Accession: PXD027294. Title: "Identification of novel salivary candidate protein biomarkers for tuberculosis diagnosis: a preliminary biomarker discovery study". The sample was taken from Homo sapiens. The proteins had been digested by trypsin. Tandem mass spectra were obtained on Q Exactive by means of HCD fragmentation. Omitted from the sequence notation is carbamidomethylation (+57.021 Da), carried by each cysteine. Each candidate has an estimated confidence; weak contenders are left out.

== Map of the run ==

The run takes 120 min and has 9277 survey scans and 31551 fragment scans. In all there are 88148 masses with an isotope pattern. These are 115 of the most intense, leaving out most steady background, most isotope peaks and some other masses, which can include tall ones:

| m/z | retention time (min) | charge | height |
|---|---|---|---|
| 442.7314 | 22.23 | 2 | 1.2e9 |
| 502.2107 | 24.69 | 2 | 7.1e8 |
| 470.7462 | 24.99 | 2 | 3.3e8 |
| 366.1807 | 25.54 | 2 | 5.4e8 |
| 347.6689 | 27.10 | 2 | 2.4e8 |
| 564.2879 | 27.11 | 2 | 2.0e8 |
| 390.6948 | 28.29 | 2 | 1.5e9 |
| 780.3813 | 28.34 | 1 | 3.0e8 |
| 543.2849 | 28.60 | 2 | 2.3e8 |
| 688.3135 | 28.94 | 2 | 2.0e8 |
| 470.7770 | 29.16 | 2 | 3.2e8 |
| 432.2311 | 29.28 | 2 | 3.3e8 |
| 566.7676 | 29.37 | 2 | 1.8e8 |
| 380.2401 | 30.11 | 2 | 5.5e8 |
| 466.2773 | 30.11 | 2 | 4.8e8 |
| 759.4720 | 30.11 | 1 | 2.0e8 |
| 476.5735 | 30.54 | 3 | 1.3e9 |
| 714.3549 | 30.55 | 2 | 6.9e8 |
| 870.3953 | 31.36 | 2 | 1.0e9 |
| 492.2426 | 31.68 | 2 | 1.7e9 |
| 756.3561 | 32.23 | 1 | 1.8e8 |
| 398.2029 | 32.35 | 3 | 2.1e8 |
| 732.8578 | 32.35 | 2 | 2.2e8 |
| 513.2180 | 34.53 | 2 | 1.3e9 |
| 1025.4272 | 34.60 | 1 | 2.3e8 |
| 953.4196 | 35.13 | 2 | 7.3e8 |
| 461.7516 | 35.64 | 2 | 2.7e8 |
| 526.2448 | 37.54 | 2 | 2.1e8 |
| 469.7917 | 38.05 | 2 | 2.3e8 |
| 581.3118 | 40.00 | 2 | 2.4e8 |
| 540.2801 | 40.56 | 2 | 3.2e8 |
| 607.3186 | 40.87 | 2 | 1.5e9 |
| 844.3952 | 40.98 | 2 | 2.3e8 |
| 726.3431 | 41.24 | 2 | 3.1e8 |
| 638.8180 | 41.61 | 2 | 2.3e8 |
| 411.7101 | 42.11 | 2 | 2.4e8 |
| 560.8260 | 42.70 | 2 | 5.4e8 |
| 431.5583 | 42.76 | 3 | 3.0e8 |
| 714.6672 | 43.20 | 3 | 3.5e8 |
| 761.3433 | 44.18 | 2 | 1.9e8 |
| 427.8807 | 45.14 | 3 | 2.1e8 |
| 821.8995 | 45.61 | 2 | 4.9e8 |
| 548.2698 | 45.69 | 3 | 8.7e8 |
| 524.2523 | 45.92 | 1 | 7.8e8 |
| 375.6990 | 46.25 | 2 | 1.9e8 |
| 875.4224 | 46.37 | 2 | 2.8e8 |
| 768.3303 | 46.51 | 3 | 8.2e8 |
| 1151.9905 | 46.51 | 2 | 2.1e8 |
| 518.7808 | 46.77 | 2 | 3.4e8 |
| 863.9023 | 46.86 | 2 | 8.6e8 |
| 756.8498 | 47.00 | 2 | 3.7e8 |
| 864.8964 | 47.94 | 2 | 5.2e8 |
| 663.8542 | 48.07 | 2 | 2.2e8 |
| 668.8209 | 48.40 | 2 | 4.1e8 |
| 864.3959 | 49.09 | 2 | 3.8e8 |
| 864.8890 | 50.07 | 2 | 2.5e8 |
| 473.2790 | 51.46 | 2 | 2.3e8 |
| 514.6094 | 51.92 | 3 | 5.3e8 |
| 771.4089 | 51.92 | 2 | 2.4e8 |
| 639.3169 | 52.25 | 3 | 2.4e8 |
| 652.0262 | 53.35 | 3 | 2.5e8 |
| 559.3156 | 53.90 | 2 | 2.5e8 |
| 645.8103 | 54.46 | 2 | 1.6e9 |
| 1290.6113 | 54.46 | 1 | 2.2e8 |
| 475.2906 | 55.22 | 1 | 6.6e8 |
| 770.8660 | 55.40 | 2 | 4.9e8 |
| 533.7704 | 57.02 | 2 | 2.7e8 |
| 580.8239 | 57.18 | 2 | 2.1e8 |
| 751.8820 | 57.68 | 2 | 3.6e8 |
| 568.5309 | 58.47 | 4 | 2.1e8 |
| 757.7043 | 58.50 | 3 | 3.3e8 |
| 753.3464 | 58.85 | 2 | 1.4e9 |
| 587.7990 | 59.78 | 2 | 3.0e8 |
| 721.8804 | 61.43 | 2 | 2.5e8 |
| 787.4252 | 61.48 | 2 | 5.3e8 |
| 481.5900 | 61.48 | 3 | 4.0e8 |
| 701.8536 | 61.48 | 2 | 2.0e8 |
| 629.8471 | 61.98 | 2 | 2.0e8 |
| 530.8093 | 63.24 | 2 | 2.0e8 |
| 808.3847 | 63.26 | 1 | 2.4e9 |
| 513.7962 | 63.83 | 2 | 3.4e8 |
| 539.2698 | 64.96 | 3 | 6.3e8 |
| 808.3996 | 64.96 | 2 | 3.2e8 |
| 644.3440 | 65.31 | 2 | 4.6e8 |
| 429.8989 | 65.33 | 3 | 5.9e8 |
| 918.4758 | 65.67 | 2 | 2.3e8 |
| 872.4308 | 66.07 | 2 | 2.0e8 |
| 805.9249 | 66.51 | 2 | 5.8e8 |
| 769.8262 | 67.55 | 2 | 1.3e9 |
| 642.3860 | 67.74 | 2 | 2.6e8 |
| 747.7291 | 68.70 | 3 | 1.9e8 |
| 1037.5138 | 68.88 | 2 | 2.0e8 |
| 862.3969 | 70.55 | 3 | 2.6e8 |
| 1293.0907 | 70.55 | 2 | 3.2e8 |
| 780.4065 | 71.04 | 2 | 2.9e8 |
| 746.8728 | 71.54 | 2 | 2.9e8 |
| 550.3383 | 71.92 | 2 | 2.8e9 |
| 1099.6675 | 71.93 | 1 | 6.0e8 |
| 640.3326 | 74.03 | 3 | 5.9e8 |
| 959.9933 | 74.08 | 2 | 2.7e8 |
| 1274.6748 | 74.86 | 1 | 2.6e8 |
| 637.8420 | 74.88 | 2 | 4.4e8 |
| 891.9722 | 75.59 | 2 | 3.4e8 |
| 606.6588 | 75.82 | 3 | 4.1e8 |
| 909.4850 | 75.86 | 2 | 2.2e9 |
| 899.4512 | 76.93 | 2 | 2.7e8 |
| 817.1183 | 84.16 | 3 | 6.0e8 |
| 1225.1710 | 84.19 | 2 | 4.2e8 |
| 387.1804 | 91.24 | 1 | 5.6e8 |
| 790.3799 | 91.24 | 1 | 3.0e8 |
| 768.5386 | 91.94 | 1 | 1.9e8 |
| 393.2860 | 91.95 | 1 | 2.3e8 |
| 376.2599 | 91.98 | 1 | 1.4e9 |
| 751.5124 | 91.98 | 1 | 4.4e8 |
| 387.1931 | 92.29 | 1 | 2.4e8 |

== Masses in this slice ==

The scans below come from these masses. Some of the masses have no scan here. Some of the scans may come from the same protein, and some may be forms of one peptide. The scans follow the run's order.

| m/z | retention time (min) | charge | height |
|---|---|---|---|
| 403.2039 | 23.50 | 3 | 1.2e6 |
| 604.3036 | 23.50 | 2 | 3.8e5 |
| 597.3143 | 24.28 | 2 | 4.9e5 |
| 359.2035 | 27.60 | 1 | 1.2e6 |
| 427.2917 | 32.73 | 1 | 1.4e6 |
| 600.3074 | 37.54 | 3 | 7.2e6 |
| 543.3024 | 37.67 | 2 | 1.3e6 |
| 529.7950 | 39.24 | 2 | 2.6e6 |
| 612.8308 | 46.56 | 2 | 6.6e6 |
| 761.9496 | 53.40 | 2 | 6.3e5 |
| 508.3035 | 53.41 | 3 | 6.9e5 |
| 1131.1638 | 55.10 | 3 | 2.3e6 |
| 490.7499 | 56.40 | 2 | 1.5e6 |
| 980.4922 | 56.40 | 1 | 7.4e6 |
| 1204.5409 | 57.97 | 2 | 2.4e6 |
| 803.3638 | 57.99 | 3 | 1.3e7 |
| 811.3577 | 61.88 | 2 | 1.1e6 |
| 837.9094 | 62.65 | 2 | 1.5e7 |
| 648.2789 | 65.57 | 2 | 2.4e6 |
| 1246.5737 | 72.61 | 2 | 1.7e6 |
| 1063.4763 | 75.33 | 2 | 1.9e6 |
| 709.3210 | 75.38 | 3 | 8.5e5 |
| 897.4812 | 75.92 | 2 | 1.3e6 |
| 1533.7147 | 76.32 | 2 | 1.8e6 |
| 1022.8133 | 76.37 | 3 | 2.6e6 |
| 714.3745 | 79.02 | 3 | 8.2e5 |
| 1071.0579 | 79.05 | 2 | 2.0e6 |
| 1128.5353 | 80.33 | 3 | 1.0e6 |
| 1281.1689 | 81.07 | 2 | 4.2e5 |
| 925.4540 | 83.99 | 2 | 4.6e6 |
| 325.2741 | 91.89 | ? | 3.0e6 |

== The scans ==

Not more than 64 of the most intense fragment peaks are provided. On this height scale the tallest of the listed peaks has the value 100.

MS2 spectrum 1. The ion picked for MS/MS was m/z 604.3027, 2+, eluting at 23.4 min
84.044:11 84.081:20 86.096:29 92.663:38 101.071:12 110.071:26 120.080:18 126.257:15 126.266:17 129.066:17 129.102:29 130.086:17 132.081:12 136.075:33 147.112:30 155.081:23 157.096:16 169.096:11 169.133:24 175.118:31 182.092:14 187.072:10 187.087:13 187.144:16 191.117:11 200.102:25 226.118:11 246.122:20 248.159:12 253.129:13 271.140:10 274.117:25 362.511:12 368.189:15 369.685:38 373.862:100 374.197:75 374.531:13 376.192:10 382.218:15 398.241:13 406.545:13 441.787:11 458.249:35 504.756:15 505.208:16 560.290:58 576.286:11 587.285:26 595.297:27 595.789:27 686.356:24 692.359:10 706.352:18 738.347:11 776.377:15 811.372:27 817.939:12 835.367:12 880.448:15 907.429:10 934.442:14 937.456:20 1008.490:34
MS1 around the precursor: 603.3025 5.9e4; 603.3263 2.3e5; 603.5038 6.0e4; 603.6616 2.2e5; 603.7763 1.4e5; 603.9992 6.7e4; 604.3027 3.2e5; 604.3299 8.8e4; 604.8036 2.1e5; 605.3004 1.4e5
Peak identities:
84.04 → imm(E-H2O)
101.07 → a1
110.07 → imm(H)
175.12 → y1
182.09 → b2-H2O
200.10 → b2
253.13 → b3-H2O
271.14 → b3
458.25 → y3
504.76 → y9^2+
505.21 → b6-NH3
587.29 → y4
595.30 → precursor-H2O^2+
595.79 → precursor-NH3^2+
686.36 → y5
880.45 → y7
937.46 → y8
1008.49 → y9
Best candidate: QAAGGHVEPWR
Confidence: very high, 99%
From: IgGFc-binding protein (FCGBP, Q9Y6R7)

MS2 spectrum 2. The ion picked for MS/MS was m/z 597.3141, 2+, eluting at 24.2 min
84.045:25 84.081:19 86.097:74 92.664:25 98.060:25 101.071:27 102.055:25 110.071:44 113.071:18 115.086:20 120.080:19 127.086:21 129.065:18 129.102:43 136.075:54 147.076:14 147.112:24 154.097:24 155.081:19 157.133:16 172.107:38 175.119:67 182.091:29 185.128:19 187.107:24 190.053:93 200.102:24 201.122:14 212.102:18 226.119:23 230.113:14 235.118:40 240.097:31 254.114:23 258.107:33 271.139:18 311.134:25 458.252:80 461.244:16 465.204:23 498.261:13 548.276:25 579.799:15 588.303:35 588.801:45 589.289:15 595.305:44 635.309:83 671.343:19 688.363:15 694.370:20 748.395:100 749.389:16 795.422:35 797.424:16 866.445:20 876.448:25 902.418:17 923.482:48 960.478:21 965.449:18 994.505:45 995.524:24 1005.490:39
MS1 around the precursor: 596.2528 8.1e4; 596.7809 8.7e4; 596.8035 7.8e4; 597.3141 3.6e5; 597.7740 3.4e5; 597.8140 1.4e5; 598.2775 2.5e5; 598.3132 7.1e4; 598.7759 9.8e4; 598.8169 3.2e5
Peak identities:
84.05 → imm(Q-NH3)
101.07 → a1
110.07 → imm(H)
172.11 → a2
175.12 → y1
182.09 → b2-H2O
200.10 → b2
212.10 → int GAT-H2O
230.11 → int GAT
254.11 → b3-NH3
271.14 → b3
311.13 → b4-NH3
458.25 → y3
588.30 → precursor-H2O^2+
588.80 → precursor-NH3^2+
595.31 → y4
694.37 → y5
795.42 → y6
866.45 → y7
923.48 → y8
994.51 → y9
Best candidate: QAAGATVHPWR
Confidence: very high, 99%
From: IgGFc-binding protein (FCGBP, Q9Y6R7)

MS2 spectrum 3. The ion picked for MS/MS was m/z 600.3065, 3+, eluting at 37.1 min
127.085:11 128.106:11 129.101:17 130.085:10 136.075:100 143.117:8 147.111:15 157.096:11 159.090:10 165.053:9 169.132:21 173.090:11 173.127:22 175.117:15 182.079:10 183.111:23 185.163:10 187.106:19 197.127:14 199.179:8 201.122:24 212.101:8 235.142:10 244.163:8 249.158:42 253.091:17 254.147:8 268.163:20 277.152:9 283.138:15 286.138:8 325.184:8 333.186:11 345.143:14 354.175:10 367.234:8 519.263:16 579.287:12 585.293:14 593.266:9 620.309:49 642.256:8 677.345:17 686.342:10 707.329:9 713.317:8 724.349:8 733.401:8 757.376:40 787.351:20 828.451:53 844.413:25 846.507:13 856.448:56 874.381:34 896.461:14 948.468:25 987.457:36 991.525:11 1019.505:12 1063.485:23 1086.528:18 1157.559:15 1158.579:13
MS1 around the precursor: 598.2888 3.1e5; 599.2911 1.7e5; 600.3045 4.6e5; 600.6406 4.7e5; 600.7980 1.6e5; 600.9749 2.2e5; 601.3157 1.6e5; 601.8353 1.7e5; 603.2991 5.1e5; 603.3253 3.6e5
Peak identities:
129.10 → y1-H2O
130.09 → y1-NH3
147.11 → y1
173.13 → a2
183.11 → b2-H2O
201.12 → b2
244.16 → a3
254.15 → b3-H2O
268.16 → int PVA
367.23 → int PVAV
579.29 → y11^2+
593.27 → y5
620.31 → y12-NH3^2+
677.35 → y13^2+
787.35 → y7
874.38 → y8
987.46 → y9
1086.53 → y10
1157.56 → y11
Best candidate: VTASSPVAVLSGHSCAQK
Confidence: very high, 99%
From: IgGFc-binding protein (FCGBP, Q9Y6R7)

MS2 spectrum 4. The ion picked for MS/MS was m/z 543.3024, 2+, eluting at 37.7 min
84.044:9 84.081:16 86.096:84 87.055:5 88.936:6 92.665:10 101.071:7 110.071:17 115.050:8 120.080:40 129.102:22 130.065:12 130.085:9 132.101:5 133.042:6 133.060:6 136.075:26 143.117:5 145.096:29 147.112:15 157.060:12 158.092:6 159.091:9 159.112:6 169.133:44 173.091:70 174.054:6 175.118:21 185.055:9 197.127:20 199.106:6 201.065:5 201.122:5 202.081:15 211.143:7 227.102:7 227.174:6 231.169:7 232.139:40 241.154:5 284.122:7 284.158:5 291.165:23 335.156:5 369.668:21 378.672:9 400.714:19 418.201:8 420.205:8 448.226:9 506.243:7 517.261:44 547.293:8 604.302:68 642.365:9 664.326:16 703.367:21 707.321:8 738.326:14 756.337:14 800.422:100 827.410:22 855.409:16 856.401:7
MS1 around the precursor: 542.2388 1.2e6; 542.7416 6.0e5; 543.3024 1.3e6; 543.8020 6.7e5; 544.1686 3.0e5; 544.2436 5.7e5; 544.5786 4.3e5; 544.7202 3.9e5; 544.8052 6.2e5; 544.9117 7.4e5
Peak identities:
86.10 → imm(L/I)
145.10 → a2
158.09 → y1-NH3
169.13 → int PV-CO
173.09 → b2
175.12 → y1
197.13 → int PV
211.14 → int LP
232.14 → y2
284.16 → int PVS
400.71 → y8^2+
418.20 → y4
604.30 → y6
703.37 → y7
800.42 → y8
Best candidate: TALPVSVADGR
Confidence: very high, 99%
From: IgGFc-binding protein (FCGBP, Q9Y6R7)

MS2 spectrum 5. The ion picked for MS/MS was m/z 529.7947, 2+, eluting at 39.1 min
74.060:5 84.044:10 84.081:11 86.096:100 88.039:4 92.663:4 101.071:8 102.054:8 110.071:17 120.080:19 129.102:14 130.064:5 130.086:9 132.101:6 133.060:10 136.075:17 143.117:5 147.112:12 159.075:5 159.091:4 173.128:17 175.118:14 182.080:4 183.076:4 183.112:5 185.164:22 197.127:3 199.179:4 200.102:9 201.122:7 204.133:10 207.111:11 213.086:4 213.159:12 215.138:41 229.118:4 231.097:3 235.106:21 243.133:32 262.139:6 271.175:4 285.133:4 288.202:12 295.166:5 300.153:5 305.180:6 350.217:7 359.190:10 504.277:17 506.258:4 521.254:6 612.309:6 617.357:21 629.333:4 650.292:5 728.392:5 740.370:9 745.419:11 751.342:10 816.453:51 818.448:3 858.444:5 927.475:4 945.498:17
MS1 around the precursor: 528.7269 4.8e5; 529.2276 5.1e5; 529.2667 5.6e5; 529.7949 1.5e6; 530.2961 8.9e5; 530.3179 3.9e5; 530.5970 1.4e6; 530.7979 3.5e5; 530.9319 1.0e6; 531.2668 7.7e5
Peak identities: no assignments
Best candidate: unassigned

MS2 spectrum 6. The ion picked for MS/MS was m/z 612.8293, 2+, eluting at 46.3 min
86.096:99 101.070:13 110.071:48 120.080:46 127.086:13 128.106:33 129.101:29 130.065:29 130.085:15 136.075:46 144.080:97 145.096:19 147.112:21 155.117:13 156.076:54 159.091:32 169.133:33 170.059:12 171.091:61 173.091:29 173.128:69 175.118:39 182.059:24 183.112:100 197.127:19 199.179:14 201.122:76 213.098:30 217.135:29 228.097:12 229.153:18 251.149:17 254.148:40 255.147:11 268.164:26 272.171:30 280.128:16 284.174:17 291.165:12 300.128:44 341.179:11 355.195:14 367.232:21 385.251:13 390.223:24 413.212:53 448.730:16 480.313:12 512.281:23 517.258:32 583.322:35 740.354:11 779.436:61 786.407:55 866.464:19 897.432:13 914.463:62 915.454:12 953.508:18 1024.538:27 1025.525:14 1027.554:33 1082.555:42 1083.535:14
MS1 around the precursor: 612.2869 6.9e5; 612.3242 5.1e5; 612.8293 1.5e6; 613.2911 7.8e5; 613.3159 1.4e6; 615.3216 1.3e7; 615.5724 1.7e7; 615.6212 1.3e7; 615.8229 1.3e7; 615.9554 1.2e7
Against scan 3, the neutral mass is about 574.25 Da lighter. Recurring here: scan 3's b2. Moved by the same mass, divided by the ion's charge: scan 3's y7 to 213.10 (y2 here), y8 to 300.13 (y3 here), y9 to 413.21 (y4 here), y10 to 512.28 (y5 here), y13^2+ to 390.22 (y8^2+ here).
Peak identities:
86.10 → imm(L/I)
110.07 → imm(H)
145.10 → int TA-CO
156.08 → y1
169.13 → int PV-CO
173.09 → int TA
173.13 → a2
183.11 → b2-H2O
197.13 → int PV
201.12 → b2
213.10 → y2
254.15 → b3-H2O
268.16 → int PVA
300.13 → y3
341.18 → b4-H2O
355.20 → int SPVA
367.23 → int PVAV
390.22 → y8^2+
413.21 → y4
480.31 → int PVAVL
512.28 → y5
583.32 → y6
779.44 → y8
866.46 → y9
953.51 → y10
1024.54 → y11
Best candidate: VTASSPVAVLSGH
Confidence: very high, 99%
From: IgGFc-binding protein (FCGBP, Q9Y6R7)

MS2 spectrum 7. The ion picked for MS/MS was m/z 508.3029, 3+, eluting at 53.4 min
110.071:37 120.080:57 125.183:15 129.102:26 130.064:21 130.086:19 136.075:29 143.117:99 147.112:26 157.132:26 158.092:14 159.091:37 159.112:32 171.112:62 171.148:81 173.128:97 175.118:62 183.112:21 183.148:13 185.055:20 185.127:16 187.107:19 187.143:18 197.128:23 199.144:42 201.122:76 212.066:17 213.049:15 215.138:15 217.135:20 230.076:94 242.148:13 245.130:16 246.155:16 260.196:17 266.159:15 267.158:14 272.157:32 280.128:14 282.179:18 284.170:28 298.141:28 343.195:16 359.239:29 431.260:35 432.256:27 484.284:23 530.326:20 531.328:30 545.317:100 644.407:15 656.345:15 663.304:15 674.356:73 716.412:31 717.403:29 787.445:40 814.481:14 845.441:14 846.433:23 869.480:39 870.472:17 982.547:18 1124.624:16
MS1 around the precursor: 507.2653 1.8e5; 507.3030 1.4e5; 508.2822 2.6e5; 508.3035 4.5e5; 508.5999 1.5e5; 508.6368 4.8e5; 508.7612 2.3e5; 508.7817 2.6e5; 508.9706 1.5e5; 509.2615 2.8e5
Peak identities:
110.07 → imm(H)
129.10 → y1-H2O
130.09 → y1-NH3
147.11 → y1
171.15 → a2
199.14 → b2
266.16 → y2-H2O
282.18 → b3-H2O
284.17 → y2
484.28 → y4
869.48 → y8
982.55 → y9
1124.62 → y11
Best candidate: VVTVAALGTNISIHK
Confidence: high, 90%
From: IgGFc-binding protein (FCGBP, Q9Y6R7)

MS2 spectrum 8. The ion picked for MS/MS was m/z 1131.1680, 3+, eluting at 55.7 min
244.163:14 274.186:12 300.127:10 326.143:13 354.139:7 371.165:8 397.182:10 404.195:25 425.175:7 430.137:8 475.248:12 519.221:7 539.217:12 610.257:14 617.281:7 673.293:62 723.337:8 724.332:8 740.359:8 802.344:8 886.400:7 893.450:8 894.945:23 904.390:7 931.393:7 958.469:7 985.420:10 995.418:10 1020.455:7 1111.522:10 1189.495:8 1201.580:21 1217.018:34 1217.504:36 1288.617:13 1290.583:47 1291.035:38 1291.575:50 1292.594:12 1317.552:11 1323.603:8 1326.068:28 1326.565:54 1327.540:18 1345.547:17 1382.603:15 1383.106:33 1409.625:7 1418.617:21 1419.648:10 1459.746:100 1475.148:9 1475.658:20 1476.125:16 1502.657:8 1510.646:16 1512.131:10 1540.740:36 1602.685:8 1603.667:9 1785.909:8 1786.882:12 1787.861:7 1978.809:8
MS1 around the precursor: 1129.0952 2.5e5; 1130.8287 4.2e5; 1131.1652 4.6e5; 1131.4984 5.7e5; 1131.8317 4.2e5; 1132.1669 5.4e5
Peak identities:
244.16 → y2
300.13 → b4
354.14 → b5-NH3
371.17 → b5
404.20 → y3
425.18 → b6-NH3
430.14 → int PGDC
519.22 → y4
539.22 → b7-NH3
610.26 → b8-NH3
673.29 → y6
723.34 → b9-NH3
740.36 → b9
802.34 → y7
958.47 → b11
995.42 → y18^2+
1111.52 → b13-H2O
1217.50 → y22^2+
1291.04 → y23^2+
1317.55 → y24-H2O^2+
1326.57 → y24^2+
1327.54 → y13-H2O
1345.55 → y13
1383.11 → y25^2+
1409.63 → y26-H2O^2+
1418.62 → y26^2+
1475.66 → y27^2+
1502.66 → y28-NH3^2+
1602.69 → y15
Best candidate: GGGQAANALAFGNSWQ(deam)EETRPGCGATEPGDCPK
Confidence: low, 55%
Competing matches: GGGQAANALAFGN(deam)SWQEETRPGCGATEPGDCPK (very low, 15%); GGGQAANALAFGNSWQEETRPGCGATEPGDCPK isolated at M+1 (very low, 10%)
From: IgGFc-binding protein (FCGBP, Q9Y6R7), if the peptide is right

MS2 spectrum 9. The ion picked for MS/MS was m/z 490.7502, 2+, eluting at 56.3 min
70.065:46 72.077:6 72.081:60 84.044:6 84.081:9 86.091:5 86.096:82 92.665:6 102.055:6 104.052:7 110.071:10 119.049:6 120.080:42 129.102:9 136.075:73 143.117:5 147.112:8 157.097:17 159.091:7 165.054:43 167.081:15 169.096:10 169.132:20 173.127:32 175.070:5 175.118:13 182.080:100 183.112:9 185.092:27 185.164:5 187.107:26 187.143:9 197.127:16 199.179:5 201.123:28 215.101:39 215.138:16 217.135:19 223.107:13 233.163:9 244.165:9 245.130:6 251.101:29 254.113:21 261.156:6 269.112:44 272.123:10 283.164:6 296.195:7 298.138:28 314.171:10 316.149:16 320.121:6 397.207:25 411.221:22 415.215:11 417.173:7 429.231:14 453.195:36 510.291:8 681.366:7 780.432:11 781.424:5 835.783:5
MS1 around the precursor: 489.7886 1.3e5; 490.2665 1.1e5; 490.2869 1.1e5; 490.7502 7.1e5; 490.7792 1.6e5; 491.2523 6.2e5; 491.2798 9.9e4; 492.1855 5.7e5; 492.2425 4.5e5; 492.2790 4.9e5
Peak identities:
70.07 → imm(P)
72.08 → imm(V)
86.10 → imm(L/I)
136.08 → imm(Y)
157.10 → int PS-CO
167.08 → int PS-H2O
173.13 → int VT-CO
175.07 → int SS
182.08 → y1
183.11 → int VT-H2O
185.09 → int PS
187.11 → a2
187.14 → int TL-CO
197.13 → int TL-H2O
201.12 → int VT
215.10 → b2
215.14 → int TL
251.10 → y2-H2O
254.11 → int PSS-H2O
269.11 → y2
272.12 → int PSS
298.14 → int DVT-H2O
314.17 → b3
316.15 → int DVT
397.21 → b4-H2O
415.22 → b4
429.23 → int DVTL
453.20 → y4
510.29 → b5-H2O
Best candidate: VDVTLPSSY
Confidence: very high, 99%
From: IgGFc-binding protein (FCGBP, Q9Y6R7)

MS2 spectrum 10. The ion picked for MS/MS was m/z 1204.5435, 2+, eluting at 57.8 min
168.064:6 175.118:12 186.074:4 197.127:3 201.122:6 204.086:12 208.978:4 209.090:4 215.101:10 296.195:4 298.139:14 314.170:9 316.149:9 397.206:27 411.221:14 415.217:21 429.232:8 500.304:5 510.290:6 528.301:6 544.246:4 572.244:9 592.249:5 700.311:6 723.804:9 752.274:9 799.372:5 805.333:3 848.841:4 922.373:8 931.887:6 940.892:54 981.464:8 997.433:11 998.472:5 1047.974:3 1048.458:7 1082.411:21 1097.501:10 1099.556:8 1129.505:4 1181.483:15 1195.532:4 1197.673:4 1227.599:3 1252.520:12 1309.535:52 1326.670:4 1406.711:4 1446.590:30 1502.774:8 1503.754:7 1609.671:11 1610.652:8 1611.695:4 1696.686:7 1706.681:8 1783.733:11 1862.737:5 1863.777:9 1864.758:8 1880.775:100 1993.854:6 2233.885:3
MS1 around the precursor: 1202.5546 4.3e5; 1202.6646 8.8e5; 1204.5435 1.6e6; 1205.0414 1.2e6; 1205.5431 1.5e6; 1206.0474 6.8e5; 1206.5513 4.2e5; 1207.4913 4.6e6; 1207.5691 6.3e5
Compared with scan 9, the neutral mass is about 1427.59 Da heavier. The peaks in common include scan 9's b2, b3 and b4. Moved by the same mass: scan 9's y1 to 1609.67 (y14 here), y2 to 1696.69 (y15 here), y4 to 1880.78 (y17 here).
Peak identities:
175.12 → y1
201.12 → int VT
215.10 → b2
298.14 → int DVT-H2O
314.17 → b3
316.15 → int DVT
397.21 → b4-H2O
415.22 → b4
429.23 → int DVTL
500.30 → a5
510.29 → b5-H2O
528.30 → b5
572.24 → int PSSYH
592.25 → y5
723.80 → y13^2+
752.27 → y6
805.33 → y14^2+
848.84 → y15^2+
922.37 → y8
931.89 → y17-H2O^2+
940.89 → y17^2+
997.43 → y18^2+
1047.97 → y19^2+
1082.41 → y9
1097.50 → y20^2+
1099.56 → b10
1181.48 → y10
1195.53 → precursor-H2O^2+
1227.60 → b12
1252.52 → y11
1309.54 → y12
1326.67 → b13
1446.59 → y13
1609.67 → y14
1696.69 → y15
1783.73 → y16
1862.74 → y17-H2O
1863.78 → y17-NH3
1880.78 → y17
1993.85 → y18
Best candidate: VDVTLPSSYHGAVCGLCGNMDR
Confidence: very high, 99%
From: IgGFc-binding protein (FCGBP, Q9Y6R7)

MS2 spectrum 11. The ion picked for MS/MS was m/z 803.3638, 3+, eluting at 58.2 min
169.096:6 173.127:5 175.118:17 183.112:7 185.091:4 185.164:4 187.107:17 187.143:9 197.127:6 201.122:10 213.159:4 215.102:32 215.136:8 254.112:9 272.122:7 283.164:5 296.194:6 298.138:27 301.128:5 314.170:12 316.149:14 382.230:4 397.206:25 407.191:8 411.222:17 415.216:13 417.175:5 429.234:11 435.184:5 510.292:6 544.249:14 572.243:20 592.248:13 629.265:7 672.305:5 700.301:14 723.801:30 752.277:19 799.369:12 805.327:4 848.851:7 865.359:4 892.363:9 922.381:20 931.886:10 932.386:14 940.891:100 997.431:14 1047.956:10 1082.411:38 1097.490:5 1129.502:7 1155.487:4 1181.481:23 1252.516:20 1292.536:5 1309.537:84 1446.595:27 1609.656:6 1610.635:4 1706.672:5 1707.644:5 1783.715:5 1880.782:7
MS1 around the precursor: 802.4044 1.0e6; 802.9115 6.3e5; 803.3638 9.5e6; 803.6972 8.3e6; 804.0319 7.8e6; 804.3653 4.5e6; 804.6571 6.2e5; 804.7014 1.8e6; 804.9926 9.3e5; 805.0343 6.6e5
Same neutral mass as scan 10, at another charge and at about the same time. Recurring here: scan 10's y14^2+, y15^2+, y16, y17, y17^2+, y18^2+, y19^2+ and y20^2+.
Peak identities:
173.13 → int VT-CO
175.12 → y1
183.11 → int VT-H2O
185.09 → int PS
187.11 → a2
187.14 → int TL-CO
197.13 → int TL-H2O
201.12 → int VT
215.10 → b2
215.14 → int TL
254.11 → int PSS-H2O
272.12 → int PSS
298.14 → int DVT-H2O
301.13 → int YH
314.17 → b3
316.15 → int DVT
397.21 → b4-H2O
415.22 → b4
429.23 → int DVTL
435.18 → int PSSY
510.29 → b5-H2O
572.24 → int PSSYH
592.25 → y5
629.27 → int PSSYHG
723.80 → y13^2+
752.28 → y6
805.33 → y14^2+
848.85 → y15^2+
865.36 → y7
892.36 → y16^2+
922.38 → y8
931.89 → y17-H2O^2+
932.39 → y17-NH3^2+
940.89 → y17^2+
997.43 → y18^2+
1047.96 → y19^2+
1082.41 → y9
1097.49 → y20^2+
1181.48 → y10
1252.52 → y11
1309.54 → y12
1446.60 → y13
1609.66 → y14
1783.72 → y16
1880.78 → y17
Best candidate: VDVTLPSSYHGAVCGLCGNMDR
Confidence: very high, 99%
From: IgGFc-binding protein (FCGBP, Q9Y6R7)

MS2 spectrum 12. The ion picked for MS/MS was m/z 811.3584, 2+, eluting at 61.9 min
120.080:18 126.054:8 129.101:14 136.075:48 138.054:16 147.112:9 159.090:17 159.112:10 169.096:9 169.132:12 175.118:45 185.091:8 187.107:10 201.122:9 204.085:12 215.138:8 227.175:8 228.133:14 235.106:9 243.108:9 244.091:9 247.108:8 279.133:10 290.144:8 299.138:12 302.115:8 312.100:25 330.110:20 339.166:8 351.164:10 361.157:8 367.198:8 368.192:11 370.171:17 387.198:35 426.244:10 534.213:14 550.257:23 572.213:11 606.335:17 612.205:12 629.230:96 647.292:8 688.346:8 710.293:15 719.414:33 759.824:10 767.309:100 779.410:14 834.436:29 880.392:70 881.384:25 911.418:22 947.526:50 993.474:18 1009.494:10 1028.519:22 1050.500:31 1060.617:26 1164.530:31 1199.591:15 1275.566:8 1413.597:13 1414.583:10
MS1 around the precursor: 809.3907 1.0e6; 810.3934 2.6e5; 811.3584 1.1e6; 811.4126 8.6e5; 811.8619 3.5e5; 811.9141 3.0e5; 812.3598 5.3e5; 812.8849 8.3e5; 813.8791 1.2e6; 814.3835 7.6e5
Peak identities: no assignments
Best candidate: unknown

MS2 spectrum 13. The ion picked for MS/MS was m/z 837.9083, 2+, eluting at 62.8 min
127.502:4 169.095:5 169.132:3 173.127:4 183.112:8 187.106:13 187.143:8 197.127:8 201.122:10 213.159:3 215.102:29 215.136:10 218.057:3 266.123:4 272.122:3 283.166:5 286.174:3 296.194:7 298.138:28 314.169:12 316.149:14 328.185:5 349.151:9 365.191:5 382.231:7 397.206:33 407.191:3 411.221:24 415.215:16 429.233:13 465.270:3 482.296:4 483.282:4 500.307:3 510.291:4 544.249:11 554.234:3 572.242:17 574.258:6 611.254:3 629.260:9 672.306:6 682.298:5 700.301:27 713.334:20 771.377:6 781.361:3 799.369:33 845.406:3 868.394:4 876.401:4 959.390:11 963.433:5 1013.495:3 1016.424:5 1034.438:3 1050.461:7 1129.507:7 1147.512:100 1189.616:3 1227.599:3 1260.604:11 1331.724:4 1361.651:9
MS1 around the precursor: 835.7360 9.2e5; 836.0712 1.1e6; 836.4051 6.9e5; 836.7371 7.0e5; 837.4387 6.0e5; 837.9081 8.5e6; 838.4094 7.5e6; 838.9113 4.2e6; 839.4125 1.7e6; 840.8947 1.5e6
Against scan 9, the neutral mass is about 694.32 Da heavier. The peaks in common include that scan's b2, b3 and b4. Shifted by that mass: that scan's y1 to 876.40 (y8 here), y2 to 963.43 (y9 here), y4 to 1147.51 (y11 here).
Peak identities:
173.13 → int VT-CO
183.11 → int VT-H2O
187.11 → a2
187.14 → int TL-CO
197.13 → int TL-H2O
201.12 → int VT
215.10 → b2
215.14 → int TL
218.06 → int CG
266.12 → int HGA
272.12 → int PSS
286.17 → a3
298.14 → int DVT-H2O
314.17 → b3
316.15 → int DVT
349.15 → y3
365.19 → int HGAV
397.21 → b4-H2O
415.22 → b4
429.23 → int DVTL
510.29 → b5-H2O
572.24 → int PSSYH
574.26 → y11^2+
629.26 → int PSSYHG
713.33 → y7
876.40 → y8
963.43 → y9
1050.46 → y10
1129.51 → y11-H2O
1147.51 → y11
1227.60 → b12
1260.60 → y12
1361.65 → y13
Best candidate: VDVTLPSSYHGAVCGL
Confidence: very high, 99%
From: IgGFc-binding protein (FCGBP, Q9Y6R7)

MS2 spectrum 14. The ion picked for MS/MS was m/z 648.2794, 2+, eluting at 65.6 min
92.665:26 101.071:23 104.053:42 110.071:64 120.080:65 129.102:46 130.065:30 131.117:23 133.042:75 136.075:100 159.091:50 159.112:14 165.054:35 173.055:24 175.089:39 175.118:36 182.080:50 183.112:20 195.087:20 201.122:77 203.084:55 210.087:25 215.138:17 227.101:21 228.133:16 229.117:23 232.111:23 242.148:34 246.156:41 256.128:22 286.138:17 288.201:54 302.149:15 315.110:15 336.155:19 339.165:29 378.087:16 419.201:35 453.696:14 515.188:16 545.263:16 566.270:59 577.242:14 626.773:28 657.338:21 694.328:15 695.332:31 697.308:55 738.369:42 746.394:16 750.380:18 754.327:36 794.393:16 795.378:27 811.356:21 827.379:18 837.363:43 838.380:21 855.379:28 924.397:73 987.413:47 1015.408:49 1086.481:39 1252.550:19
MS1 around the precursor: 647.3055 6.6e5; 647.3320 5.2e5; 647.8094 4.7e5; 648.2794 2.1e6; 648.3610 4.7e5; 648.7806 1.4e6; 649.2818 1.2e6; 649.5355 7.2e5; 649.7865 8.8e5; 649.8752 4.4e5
Peak identities:
104.05 → imm(M)
120.08 → imm(F)
133.04 → imm(C(cam))
136.08 → imm(Y)
182.08 → y1
419.20 → b3
566.27 → b4
697.31 → b5
754.33 → b6
827.38 → a7
837.36 → b7-H2O
855.38 → b7
987.41 → a8
1015.41 → b8
Best candidate: RFDFMGTCVY
Confidence: very high, 99%
From: IgGFc-binding protein (FCGBP, Q9Y6R7)

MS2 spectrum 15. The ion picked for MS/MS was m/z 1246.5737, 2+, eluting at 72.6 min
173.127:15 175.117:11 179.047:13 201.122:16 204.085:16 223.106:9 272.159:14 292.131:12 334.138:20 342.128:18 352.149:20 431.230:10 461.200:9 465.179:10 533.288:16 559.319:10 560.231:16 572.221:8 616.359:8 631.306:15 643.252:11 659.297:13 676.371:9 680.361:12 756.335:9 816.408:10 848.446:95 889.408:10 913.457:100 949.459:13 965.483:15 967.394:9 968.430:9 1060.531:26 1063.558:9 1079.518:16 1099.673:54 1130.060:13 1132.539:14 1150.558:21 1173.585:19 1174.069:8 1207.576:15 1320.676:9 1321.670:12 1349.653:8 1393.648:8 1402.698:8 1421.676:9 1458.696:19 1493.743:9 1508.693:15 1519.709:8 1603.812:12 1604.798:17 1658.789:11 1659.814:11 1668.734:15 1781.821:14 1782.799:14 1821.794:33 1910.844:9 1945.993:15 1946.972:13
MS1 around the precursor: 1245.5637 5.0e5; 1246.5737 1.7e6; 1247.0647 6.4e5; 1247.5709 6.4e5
Peak identities:
201.12 → y2-NH3
223.11 → a2
334.14 → b3-H2O
352.15 → b3
465.18 → b4-H2O
533.29 → y5
631.31 → int PAFSVE
680.36 → y6
848.45 → y8
1421.68 → y13
1508.69 → y14
1668.73 → y15
1781.82 → y16
1910.84 → y17
Best candidate: SYTMVELCSEDDTLPAFSVEAK
Confidence: high, 90%
From: IgGFc-binding protein (FCGBP, Q9Y6R7)

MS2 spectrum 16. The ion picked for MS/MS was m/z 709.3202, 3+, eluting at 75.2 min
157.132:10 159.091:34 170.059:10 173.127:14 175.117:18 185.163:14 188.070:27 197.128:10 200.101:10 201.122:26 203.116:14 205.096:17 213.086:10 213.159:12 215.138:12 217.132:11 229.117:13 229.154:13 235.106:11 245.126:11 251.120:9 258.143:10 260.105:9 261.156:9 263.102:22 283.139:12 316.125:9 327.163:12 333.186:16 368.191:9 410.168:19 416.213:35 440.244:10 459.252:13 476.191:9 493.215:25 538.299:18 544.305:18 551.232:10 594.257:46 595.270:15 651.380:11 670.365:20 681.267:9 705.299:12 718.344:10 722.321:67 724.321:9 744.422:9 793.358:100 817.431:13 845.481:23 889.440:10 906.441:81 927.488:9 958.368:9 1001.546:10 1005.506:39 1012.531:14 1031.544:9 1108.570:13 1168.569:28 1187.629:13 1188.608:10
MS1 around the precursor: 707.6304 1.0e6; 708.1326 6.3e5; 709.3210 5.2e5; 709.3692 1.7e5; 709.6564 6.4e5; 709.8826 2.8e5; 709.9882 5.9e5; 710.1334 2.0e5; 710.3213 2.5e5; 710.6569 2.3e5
Peak identities:
175.12 → y1
185.16 → int VL-CO
200.10 → int AQ
213.16 → int VL
235.11 → a2
260.11 → int CV
263.10 → b2
333.19 → y3
410.17 → b3
476.19 → y4-NH3
493.22 → y4
594.26 → y5
681.27 → b6-H2O
705.30 → y6-NH3
722.32 → y6
793.36 → y7
906.44 → y8
958.37 → b8
1005.51 → y9
1168.57 → y10
Best candidate: FDFMGTCVYVLAQTCGTR
Confidence: very high, 99%
From: IgGFc-binding protein (FCGBP, Q9Y6R7)

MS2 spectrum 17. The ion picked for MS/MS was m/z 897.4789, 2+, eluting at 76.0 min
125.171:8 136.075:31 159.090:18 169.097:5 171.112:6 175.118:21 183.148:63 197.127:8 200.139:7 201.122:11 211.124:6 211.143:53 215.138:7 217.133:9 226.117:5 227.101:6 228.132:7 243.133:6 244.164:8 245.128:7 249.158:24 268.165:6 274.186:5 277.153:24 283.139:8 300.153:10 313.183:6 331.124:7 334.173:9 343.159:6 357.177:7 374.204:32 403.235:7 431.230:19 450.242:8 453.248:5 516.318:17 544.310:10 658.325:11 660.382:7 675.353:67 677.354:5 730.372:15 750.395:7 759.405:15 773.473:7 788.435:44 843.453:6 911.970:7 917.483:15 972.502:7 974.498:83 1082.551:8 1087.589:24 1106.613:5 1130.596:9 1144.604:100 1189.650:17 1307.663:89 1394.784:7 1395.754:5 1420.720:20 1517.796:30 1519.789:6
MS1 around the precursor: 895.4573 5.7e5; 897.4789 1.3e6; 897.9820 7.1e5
Peak identities:
136.08 → imm(Y)
171.11 → int GL
175.12 → y1
183.15 → int PL-CO
211.14 → int PL
215.14 → int EL-CO
226.12 → int PQ
228.13 → int GLG
243.13 → int EL
249.16 → a2
277.15 → b2
283.14 → int PQG
300.15 → int LGE
334.17 → int LYG
357.18 → int GLGE
374.20 → b3
450.24 → y4
544.31 → int PLYGL
658.33 → y6-NH3
675.35 → y6
750.40 → y14-H2O^2+
759.41 → y14^2+
788.44 → y7
917.48 → y8
974.50 → y9
1087.59 → y10
1144.60 → y11
1307.66 → y12
1517.80 → y14
Best candidate: LYPLYGLGELPQGFAR
Confidence: very high, 99%
From: Rab GDP dissociation inhibitor beta (GDI2, P50395) (or a close relative)

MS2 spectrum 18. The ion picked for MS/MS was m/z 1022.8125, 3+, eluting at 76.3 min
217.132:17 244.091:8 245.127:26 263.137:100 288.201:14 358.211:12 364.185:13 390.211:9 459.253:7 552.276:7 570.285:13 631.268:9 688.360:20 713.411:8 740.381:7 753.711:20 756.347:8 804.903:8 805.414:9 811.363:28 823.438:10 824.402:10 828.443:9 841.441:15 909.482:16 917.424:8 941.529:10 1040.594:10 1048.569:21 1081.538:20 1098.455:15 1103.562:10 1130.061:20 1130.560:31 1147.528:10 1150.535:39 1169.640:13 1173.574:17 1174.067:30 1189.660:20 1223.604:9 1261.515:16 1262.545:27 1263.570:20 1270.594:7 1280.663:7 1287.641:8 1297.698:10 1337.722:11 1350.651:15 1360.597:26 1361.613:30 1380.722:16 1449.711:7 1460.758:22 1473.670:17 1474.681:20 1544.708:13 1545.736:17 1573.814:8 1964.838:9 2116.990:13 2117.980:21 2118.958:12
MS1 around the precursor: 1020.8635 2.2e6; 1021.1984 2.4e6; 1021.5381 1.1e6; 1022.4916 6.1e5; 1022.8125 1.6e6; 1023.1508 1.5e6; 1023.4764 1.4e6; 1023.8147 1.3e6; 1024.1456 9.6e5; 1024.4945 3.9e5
Peak identities:
245.13 → y2-H2O
263.14 → y2
364.19 → y3
459.25 → y4-H2O
570.29 → int PGVSTQ
631.27 → b10^2+
824.40 → b7
1098.46 → b9
1103.56 → y11
1261.52 → b10
1360.60 → b11
1473.67 → b12
1474.68 → b12 isotope
1544.71 → b13
2117.98 → b19
Best candidate: KFDFQGTCNYVLATTGCPGVSTQGLTPF
Confidence: high, 90%
From: IgGFc-binding protein (FCGBP, Q9Y6R7)

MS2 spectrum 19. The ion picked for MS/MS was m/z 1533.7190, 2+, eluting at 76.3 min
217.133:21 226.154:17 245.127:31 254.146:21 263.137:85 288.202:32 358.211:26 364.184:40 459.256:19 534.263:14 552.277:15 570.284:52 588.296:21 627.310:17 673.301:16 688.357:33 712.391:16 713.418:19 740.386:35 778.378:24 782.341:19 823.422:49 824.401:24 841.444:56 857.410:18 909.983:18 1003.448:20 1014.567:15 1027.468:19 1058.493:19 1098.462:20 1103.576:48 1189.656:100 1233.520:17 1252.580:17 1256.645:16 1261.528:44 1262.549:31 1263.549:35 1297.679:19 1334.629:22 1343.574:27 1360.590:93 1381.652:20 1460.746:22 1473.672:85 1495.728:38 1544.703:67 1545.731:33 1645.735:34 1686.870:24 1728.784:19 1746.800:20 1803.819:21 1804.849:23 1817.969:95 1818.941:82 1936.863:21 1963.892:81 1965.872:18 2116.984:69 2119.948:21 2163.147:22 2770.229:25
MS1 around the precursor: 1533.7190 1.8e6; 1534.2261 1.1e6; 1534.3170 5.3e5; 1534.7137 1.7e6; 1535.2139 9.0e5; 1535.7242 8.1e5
Same neutral mass as scan 18, in a different charge state and at about the same time. Shared peaks include that scan's b9, b10, b11, b12, b13, y2, y3 and y11.
Peak identities:
245.13 → y2-H2O
254.15 → int PGV
263.14 → y2
364.18 → y3
459.26 → y4-H2O
570.28 → int PGVSTQ
824.40 → b7
1098.46 → b9
1103.58 → y11
1233.52 → a10
1261.53 → b10
1343.57 → b11-NH3
1360.59 → b11
1473.67 → b12
1544.70 → b13
1645.74 → b14
1728.78 → b15-H2O
1746.80 → b15
1803.82 → b16
Best candidate: KFDFQGTCNYVLATTGCPGVSTQGLTPF
Confidence: high, 90%
From: IgGFc-binding protein (FCGBP, Q9Y6R7)

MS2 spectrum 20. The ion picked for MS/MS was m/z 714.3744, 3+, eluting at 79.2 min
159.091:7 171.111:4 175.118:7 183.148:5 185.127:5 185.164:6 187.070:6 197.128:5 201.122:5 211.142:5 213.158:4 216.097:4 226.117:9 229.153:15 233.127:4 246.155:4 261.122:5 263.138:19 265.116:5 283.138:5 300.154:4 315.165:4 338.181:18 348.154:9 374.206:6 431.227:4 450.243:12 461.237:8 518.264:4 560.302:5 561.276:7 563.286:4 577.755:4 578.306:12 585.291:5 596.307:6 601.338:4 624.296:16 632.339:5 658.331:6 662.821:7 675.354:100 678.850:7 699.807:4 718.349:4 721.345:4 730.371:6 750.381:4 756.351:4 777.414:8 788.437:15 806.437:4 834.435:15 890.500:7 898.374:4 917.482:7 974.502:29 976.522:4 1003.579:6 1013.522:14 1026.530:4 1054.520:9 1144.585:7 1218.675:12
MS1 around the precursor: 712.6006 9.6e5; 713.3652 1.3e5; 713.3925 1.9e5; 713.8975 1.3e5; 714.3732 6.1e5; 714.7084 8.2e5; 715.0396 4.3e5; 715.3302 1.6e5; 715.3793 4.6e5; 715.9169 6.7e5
Compared with scan 17, this peptide measures about 347.16 Da heavier. Recurring here: scan 17's y1, y4, y6, y7, y8 and y9. Moved by the same mass: that scan's b2 to 624.30 (b5 here), b3 to 721.35 (b6 here).
Peak identities:
171.11 → int GL
175.12 → y1
183.15 → int PL-CO
187.07 → int GE
211.14 → int PL
226.12 → int PQ
233.13 → int PY-CO
246.16 → y2
261.12 → int PY
283.14 → int PQG
300.15 → int LGE
338.18 → y6^2+
348.15 → b3
374.21 → int PYL
431.23 → int PLYG
450.24 → y4
461.24 → b4
561.28 → y5-NH3
578.31 → y5
596.31 → a5
624.30 → b5
658.33 → y6-NH3
675.35 → y6
721.35 → b6
788.44 → y7
806.44 → a7
834.44 → b7
917.48 → y8
974.50 → y9
1026.53 → a9
1054.52 → b9
Best candidate: SPYLYPLYGLGELPQGFAR
Confidence: very high, 99%
From: Rab GDP dissociation inhibitor beta (GDI2, P50395) (or a close relative)

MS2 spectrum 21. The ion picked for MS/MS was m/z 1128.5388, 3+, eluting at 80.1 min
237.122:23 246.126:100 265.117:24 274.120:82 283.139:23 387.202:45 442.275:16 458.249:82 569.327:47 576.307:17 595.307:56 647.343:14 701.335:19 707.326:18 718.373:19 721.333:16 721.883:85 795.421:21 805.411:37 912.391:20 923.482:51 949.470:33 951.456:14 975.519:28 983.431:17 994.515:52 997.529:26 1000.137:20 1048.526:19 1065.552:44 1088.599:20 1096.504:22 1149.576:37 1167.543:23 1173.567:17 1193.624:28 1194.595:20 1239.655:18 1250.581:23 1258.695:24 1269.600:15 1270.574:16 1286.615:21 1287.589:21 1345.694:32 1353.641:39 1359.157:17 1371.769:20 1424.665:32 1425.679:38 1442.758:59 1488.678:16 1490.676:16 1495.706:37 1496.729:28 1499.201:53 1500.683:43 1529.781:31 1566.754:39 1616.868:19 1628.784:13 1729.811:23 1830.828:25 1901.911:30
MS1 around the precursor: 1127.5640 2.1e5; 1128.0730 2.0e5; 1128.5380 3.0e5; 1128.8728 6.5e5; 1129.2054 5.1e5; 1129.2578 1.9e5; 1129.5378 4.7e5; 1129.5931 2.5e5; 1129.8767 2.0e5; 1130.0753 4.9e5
Relative to scan 2, this peptide measures about 2189.98 Da heavier. Recurring here: scan 2's y3, y4, y6, y8 and y9.
Peak identities:
237.12 → int TY-CO
246.13 → a2
265.12 → int TY
274.12 → b2
283.14 → int PGQ
387.20 → b3
458.25 → y3
595.31 → y4
795.42 → y6
923.48 → y8
951.46 → y18^2+
994.52 → y9
1048.53 → y10-NH3
1065.55 → y10
1193.62 → y11
1353.64 → y12
1424.67 → y13
1425.68 → y13 isotope
1490.68 → y29-NH3^2+
1495.71 → y14
1499.20 → y29^2+
1566.75 → y15
1729.81 → y16
1901.91 → y18
Best candidate: CLLPGQSGPLCDALATYAAACQAAGATVHPWR
Confidence: high, 90%
From: IgGFc-binding protein (FCGBP, Q9Y6R7)

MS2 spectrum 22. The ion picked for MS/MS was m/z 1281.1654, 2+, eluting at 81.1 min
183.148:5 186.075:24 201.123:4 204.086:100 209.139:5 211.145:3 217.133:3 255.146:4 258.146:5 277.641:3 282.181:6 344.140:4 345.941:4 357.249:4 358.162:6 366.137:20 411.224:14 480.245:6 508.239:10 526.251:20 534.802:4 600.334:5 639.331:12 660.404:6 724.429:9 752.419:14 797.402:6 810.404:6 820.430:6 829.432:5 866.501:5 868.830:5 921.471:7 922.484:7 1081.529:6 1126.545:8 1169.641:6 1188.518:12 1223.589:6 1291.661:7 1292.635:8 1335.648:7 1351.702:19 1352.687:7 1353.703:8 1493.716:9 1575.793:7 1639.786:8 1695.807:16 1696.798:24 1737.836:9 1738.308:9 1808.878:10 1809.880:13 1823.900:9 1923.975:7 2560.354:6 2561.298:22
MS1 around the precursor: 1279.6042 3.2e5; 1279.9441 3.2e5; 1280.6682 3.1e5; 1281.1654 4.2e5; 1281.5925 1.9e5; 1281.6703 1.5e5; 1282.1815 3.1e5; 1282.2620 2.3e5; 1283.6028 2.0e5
Peak identities: no assignments
Best candidate: unknown

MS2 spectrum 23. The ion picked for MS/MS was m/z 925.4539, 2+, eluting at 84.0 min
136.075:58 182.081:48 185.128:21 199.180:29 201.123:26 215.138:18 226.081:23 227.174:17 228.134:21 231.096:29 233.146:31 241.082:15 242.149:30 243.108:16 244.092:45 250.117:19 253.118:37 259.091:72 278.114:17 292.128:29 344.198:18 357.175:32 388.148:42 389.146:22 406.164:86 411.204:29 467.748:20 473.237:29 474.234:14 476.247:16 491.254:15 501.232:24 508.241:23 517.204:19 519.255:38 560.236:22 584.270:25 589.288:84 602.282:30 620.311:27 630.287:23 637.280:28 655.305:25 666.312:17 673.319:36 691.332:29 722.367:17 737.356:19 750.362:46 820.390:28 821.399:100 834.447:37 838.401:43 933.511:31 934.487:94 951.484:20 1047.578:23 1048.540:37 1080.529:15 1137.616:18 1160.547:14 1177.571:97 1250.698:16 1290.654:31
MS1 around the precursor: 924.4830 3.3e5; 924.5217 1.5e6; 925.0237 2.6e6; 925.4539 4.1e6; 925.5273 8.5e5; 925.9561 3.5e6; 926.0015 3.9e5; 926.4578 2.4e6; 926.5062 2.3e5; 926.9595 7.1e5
Peak identities:
136.08 → imm(Y)
182.08 → y1
231.10 → a2
241.08 → b2-H2O
253.12 → y2
259.09 → b2
388.15 → b3-H2O
406.16 → b3
491.25 → a4
501.23 → b4-H2O
519.26 → b4
602.28 → b5-H2O
673.32 → b6-H2O
691.33 → b6
820.39 → b7-H2O
838.40 → b7
951.48 → b8
Best candidate: EEFLTAFLQNYQLAY
Confidence: very high, 99%
From: IgGFc-binding protein (FCGBP, Q9Y6R7)

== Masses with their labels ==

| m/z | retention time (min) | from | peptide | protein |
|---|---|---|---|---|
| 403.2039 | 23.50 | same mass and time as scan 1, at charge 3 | QAAGGHVEPWR | FCGBP |
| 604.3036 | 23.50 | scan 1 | QAAGGHVEPWR | FCGBP |
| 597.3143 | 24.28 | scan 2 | QAAGATVHPWR | FCGBP |
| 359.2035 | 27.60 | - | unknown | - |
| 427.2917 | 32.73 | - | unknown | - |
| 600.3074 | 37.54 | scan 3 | VTASSPVAVLSGHSCAQK | FCGBP |
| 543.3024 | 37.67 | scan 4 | TALPVSVADGR | FCGBP |
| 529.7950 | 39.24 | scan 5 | unknown | - |
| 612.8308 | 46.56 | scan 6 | VTASSPVAVLSGH | FCGBP |
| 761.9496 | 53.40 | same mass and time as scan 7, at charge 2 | VVTVAALGTNISIHK | FCGBP |
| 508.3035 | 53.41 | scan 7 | VVTVAALGTNISIHK | FCGBP |
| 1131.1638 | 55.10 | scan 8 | GGGQAANALAFGNSWQ(deam)EETRPGCGATEPGDCPK (uncertain) | FCGBP, if the peptide is right |
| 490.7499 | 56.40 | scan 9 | VDVTLPSSY | FCGBP |
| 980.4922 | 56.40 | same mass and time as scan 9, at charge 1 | VDVTLPSSY | FCGBP |
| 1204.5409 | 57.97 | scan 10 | VDVTLPSSYHGAVCGLCGNMDR | FCGBP |
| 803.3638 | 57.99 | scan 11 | VDVTLPSSYHGAVCGLCGNMDR | FCGBP |
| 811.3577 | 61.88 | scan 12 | unknown | - |
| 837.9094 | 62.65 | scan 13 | VDVTLPSSYHGAVCGL | FCGBP |
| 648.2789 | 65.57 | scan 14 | RFDFMGTCVY | FCGBP |
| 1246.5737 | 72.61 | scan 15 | SYTMVELCSEDDTLPAFSVEAK | FCGBP |
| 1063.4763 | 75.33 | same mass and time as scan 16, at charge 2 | FDFMGTCVYVLAQTCGTR | FCGBP |
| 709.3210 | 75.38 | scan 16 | FDFMGTCVYVLAQTCGTR | FCGBP |
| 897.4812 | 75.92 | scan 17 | LYPLYGLGELPQGFAR | GDI2 (or a close relative) |
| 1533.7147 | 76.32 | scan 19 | KFDFQGTCNYVLATTGCPGVSTQGLTPF | FCGBP |
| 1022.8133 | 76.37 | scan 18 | KFDFQGTCNYVLATTGCPGVSTQGLTPF | FCGBP |
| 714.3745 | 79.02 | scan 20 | SPYLYPLYGLGELPQGFAR | GDI2 (or a close relative) |
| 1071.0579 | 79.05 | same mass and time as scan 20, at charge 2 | SPYLYPLYGLGELPQGFAR | GDI2 (or a close relative) |
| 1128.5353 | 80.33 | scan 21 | CLLPGQSGPLCDALATYAAACQAAGATVHPWR | FCGBP |
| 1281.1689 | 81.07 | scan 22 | unknown | - |
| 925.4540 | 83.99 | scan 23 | EEFLTAFLQNYQLAY | FCGBP |
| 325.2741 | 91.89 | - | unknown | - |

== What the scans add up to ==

- Scans 1, 2, 3, 4, 6, 7, 9, 10, 11, 13, 14, 15, 16, 18, 19, 21 and 23: 15 peptides of IgGFc-binding protein (FCGBP, Q9Y6R7). These scans cover residues 34-48, 214-231, 495-516, 1096-1127, 1267-1285, 1513-1523, 1688-1715, 1734-1748, 1761-1771 and 1799-1820 of its 5405 residues. Scan 8 may belong here too.
- Scans 17 and 20: 2 peptides of Rab GDP dissociation inhibitor beta (GDI2, P50395). These scans cover residues 222-240 of its 445 residues. Each could also come from a close relative.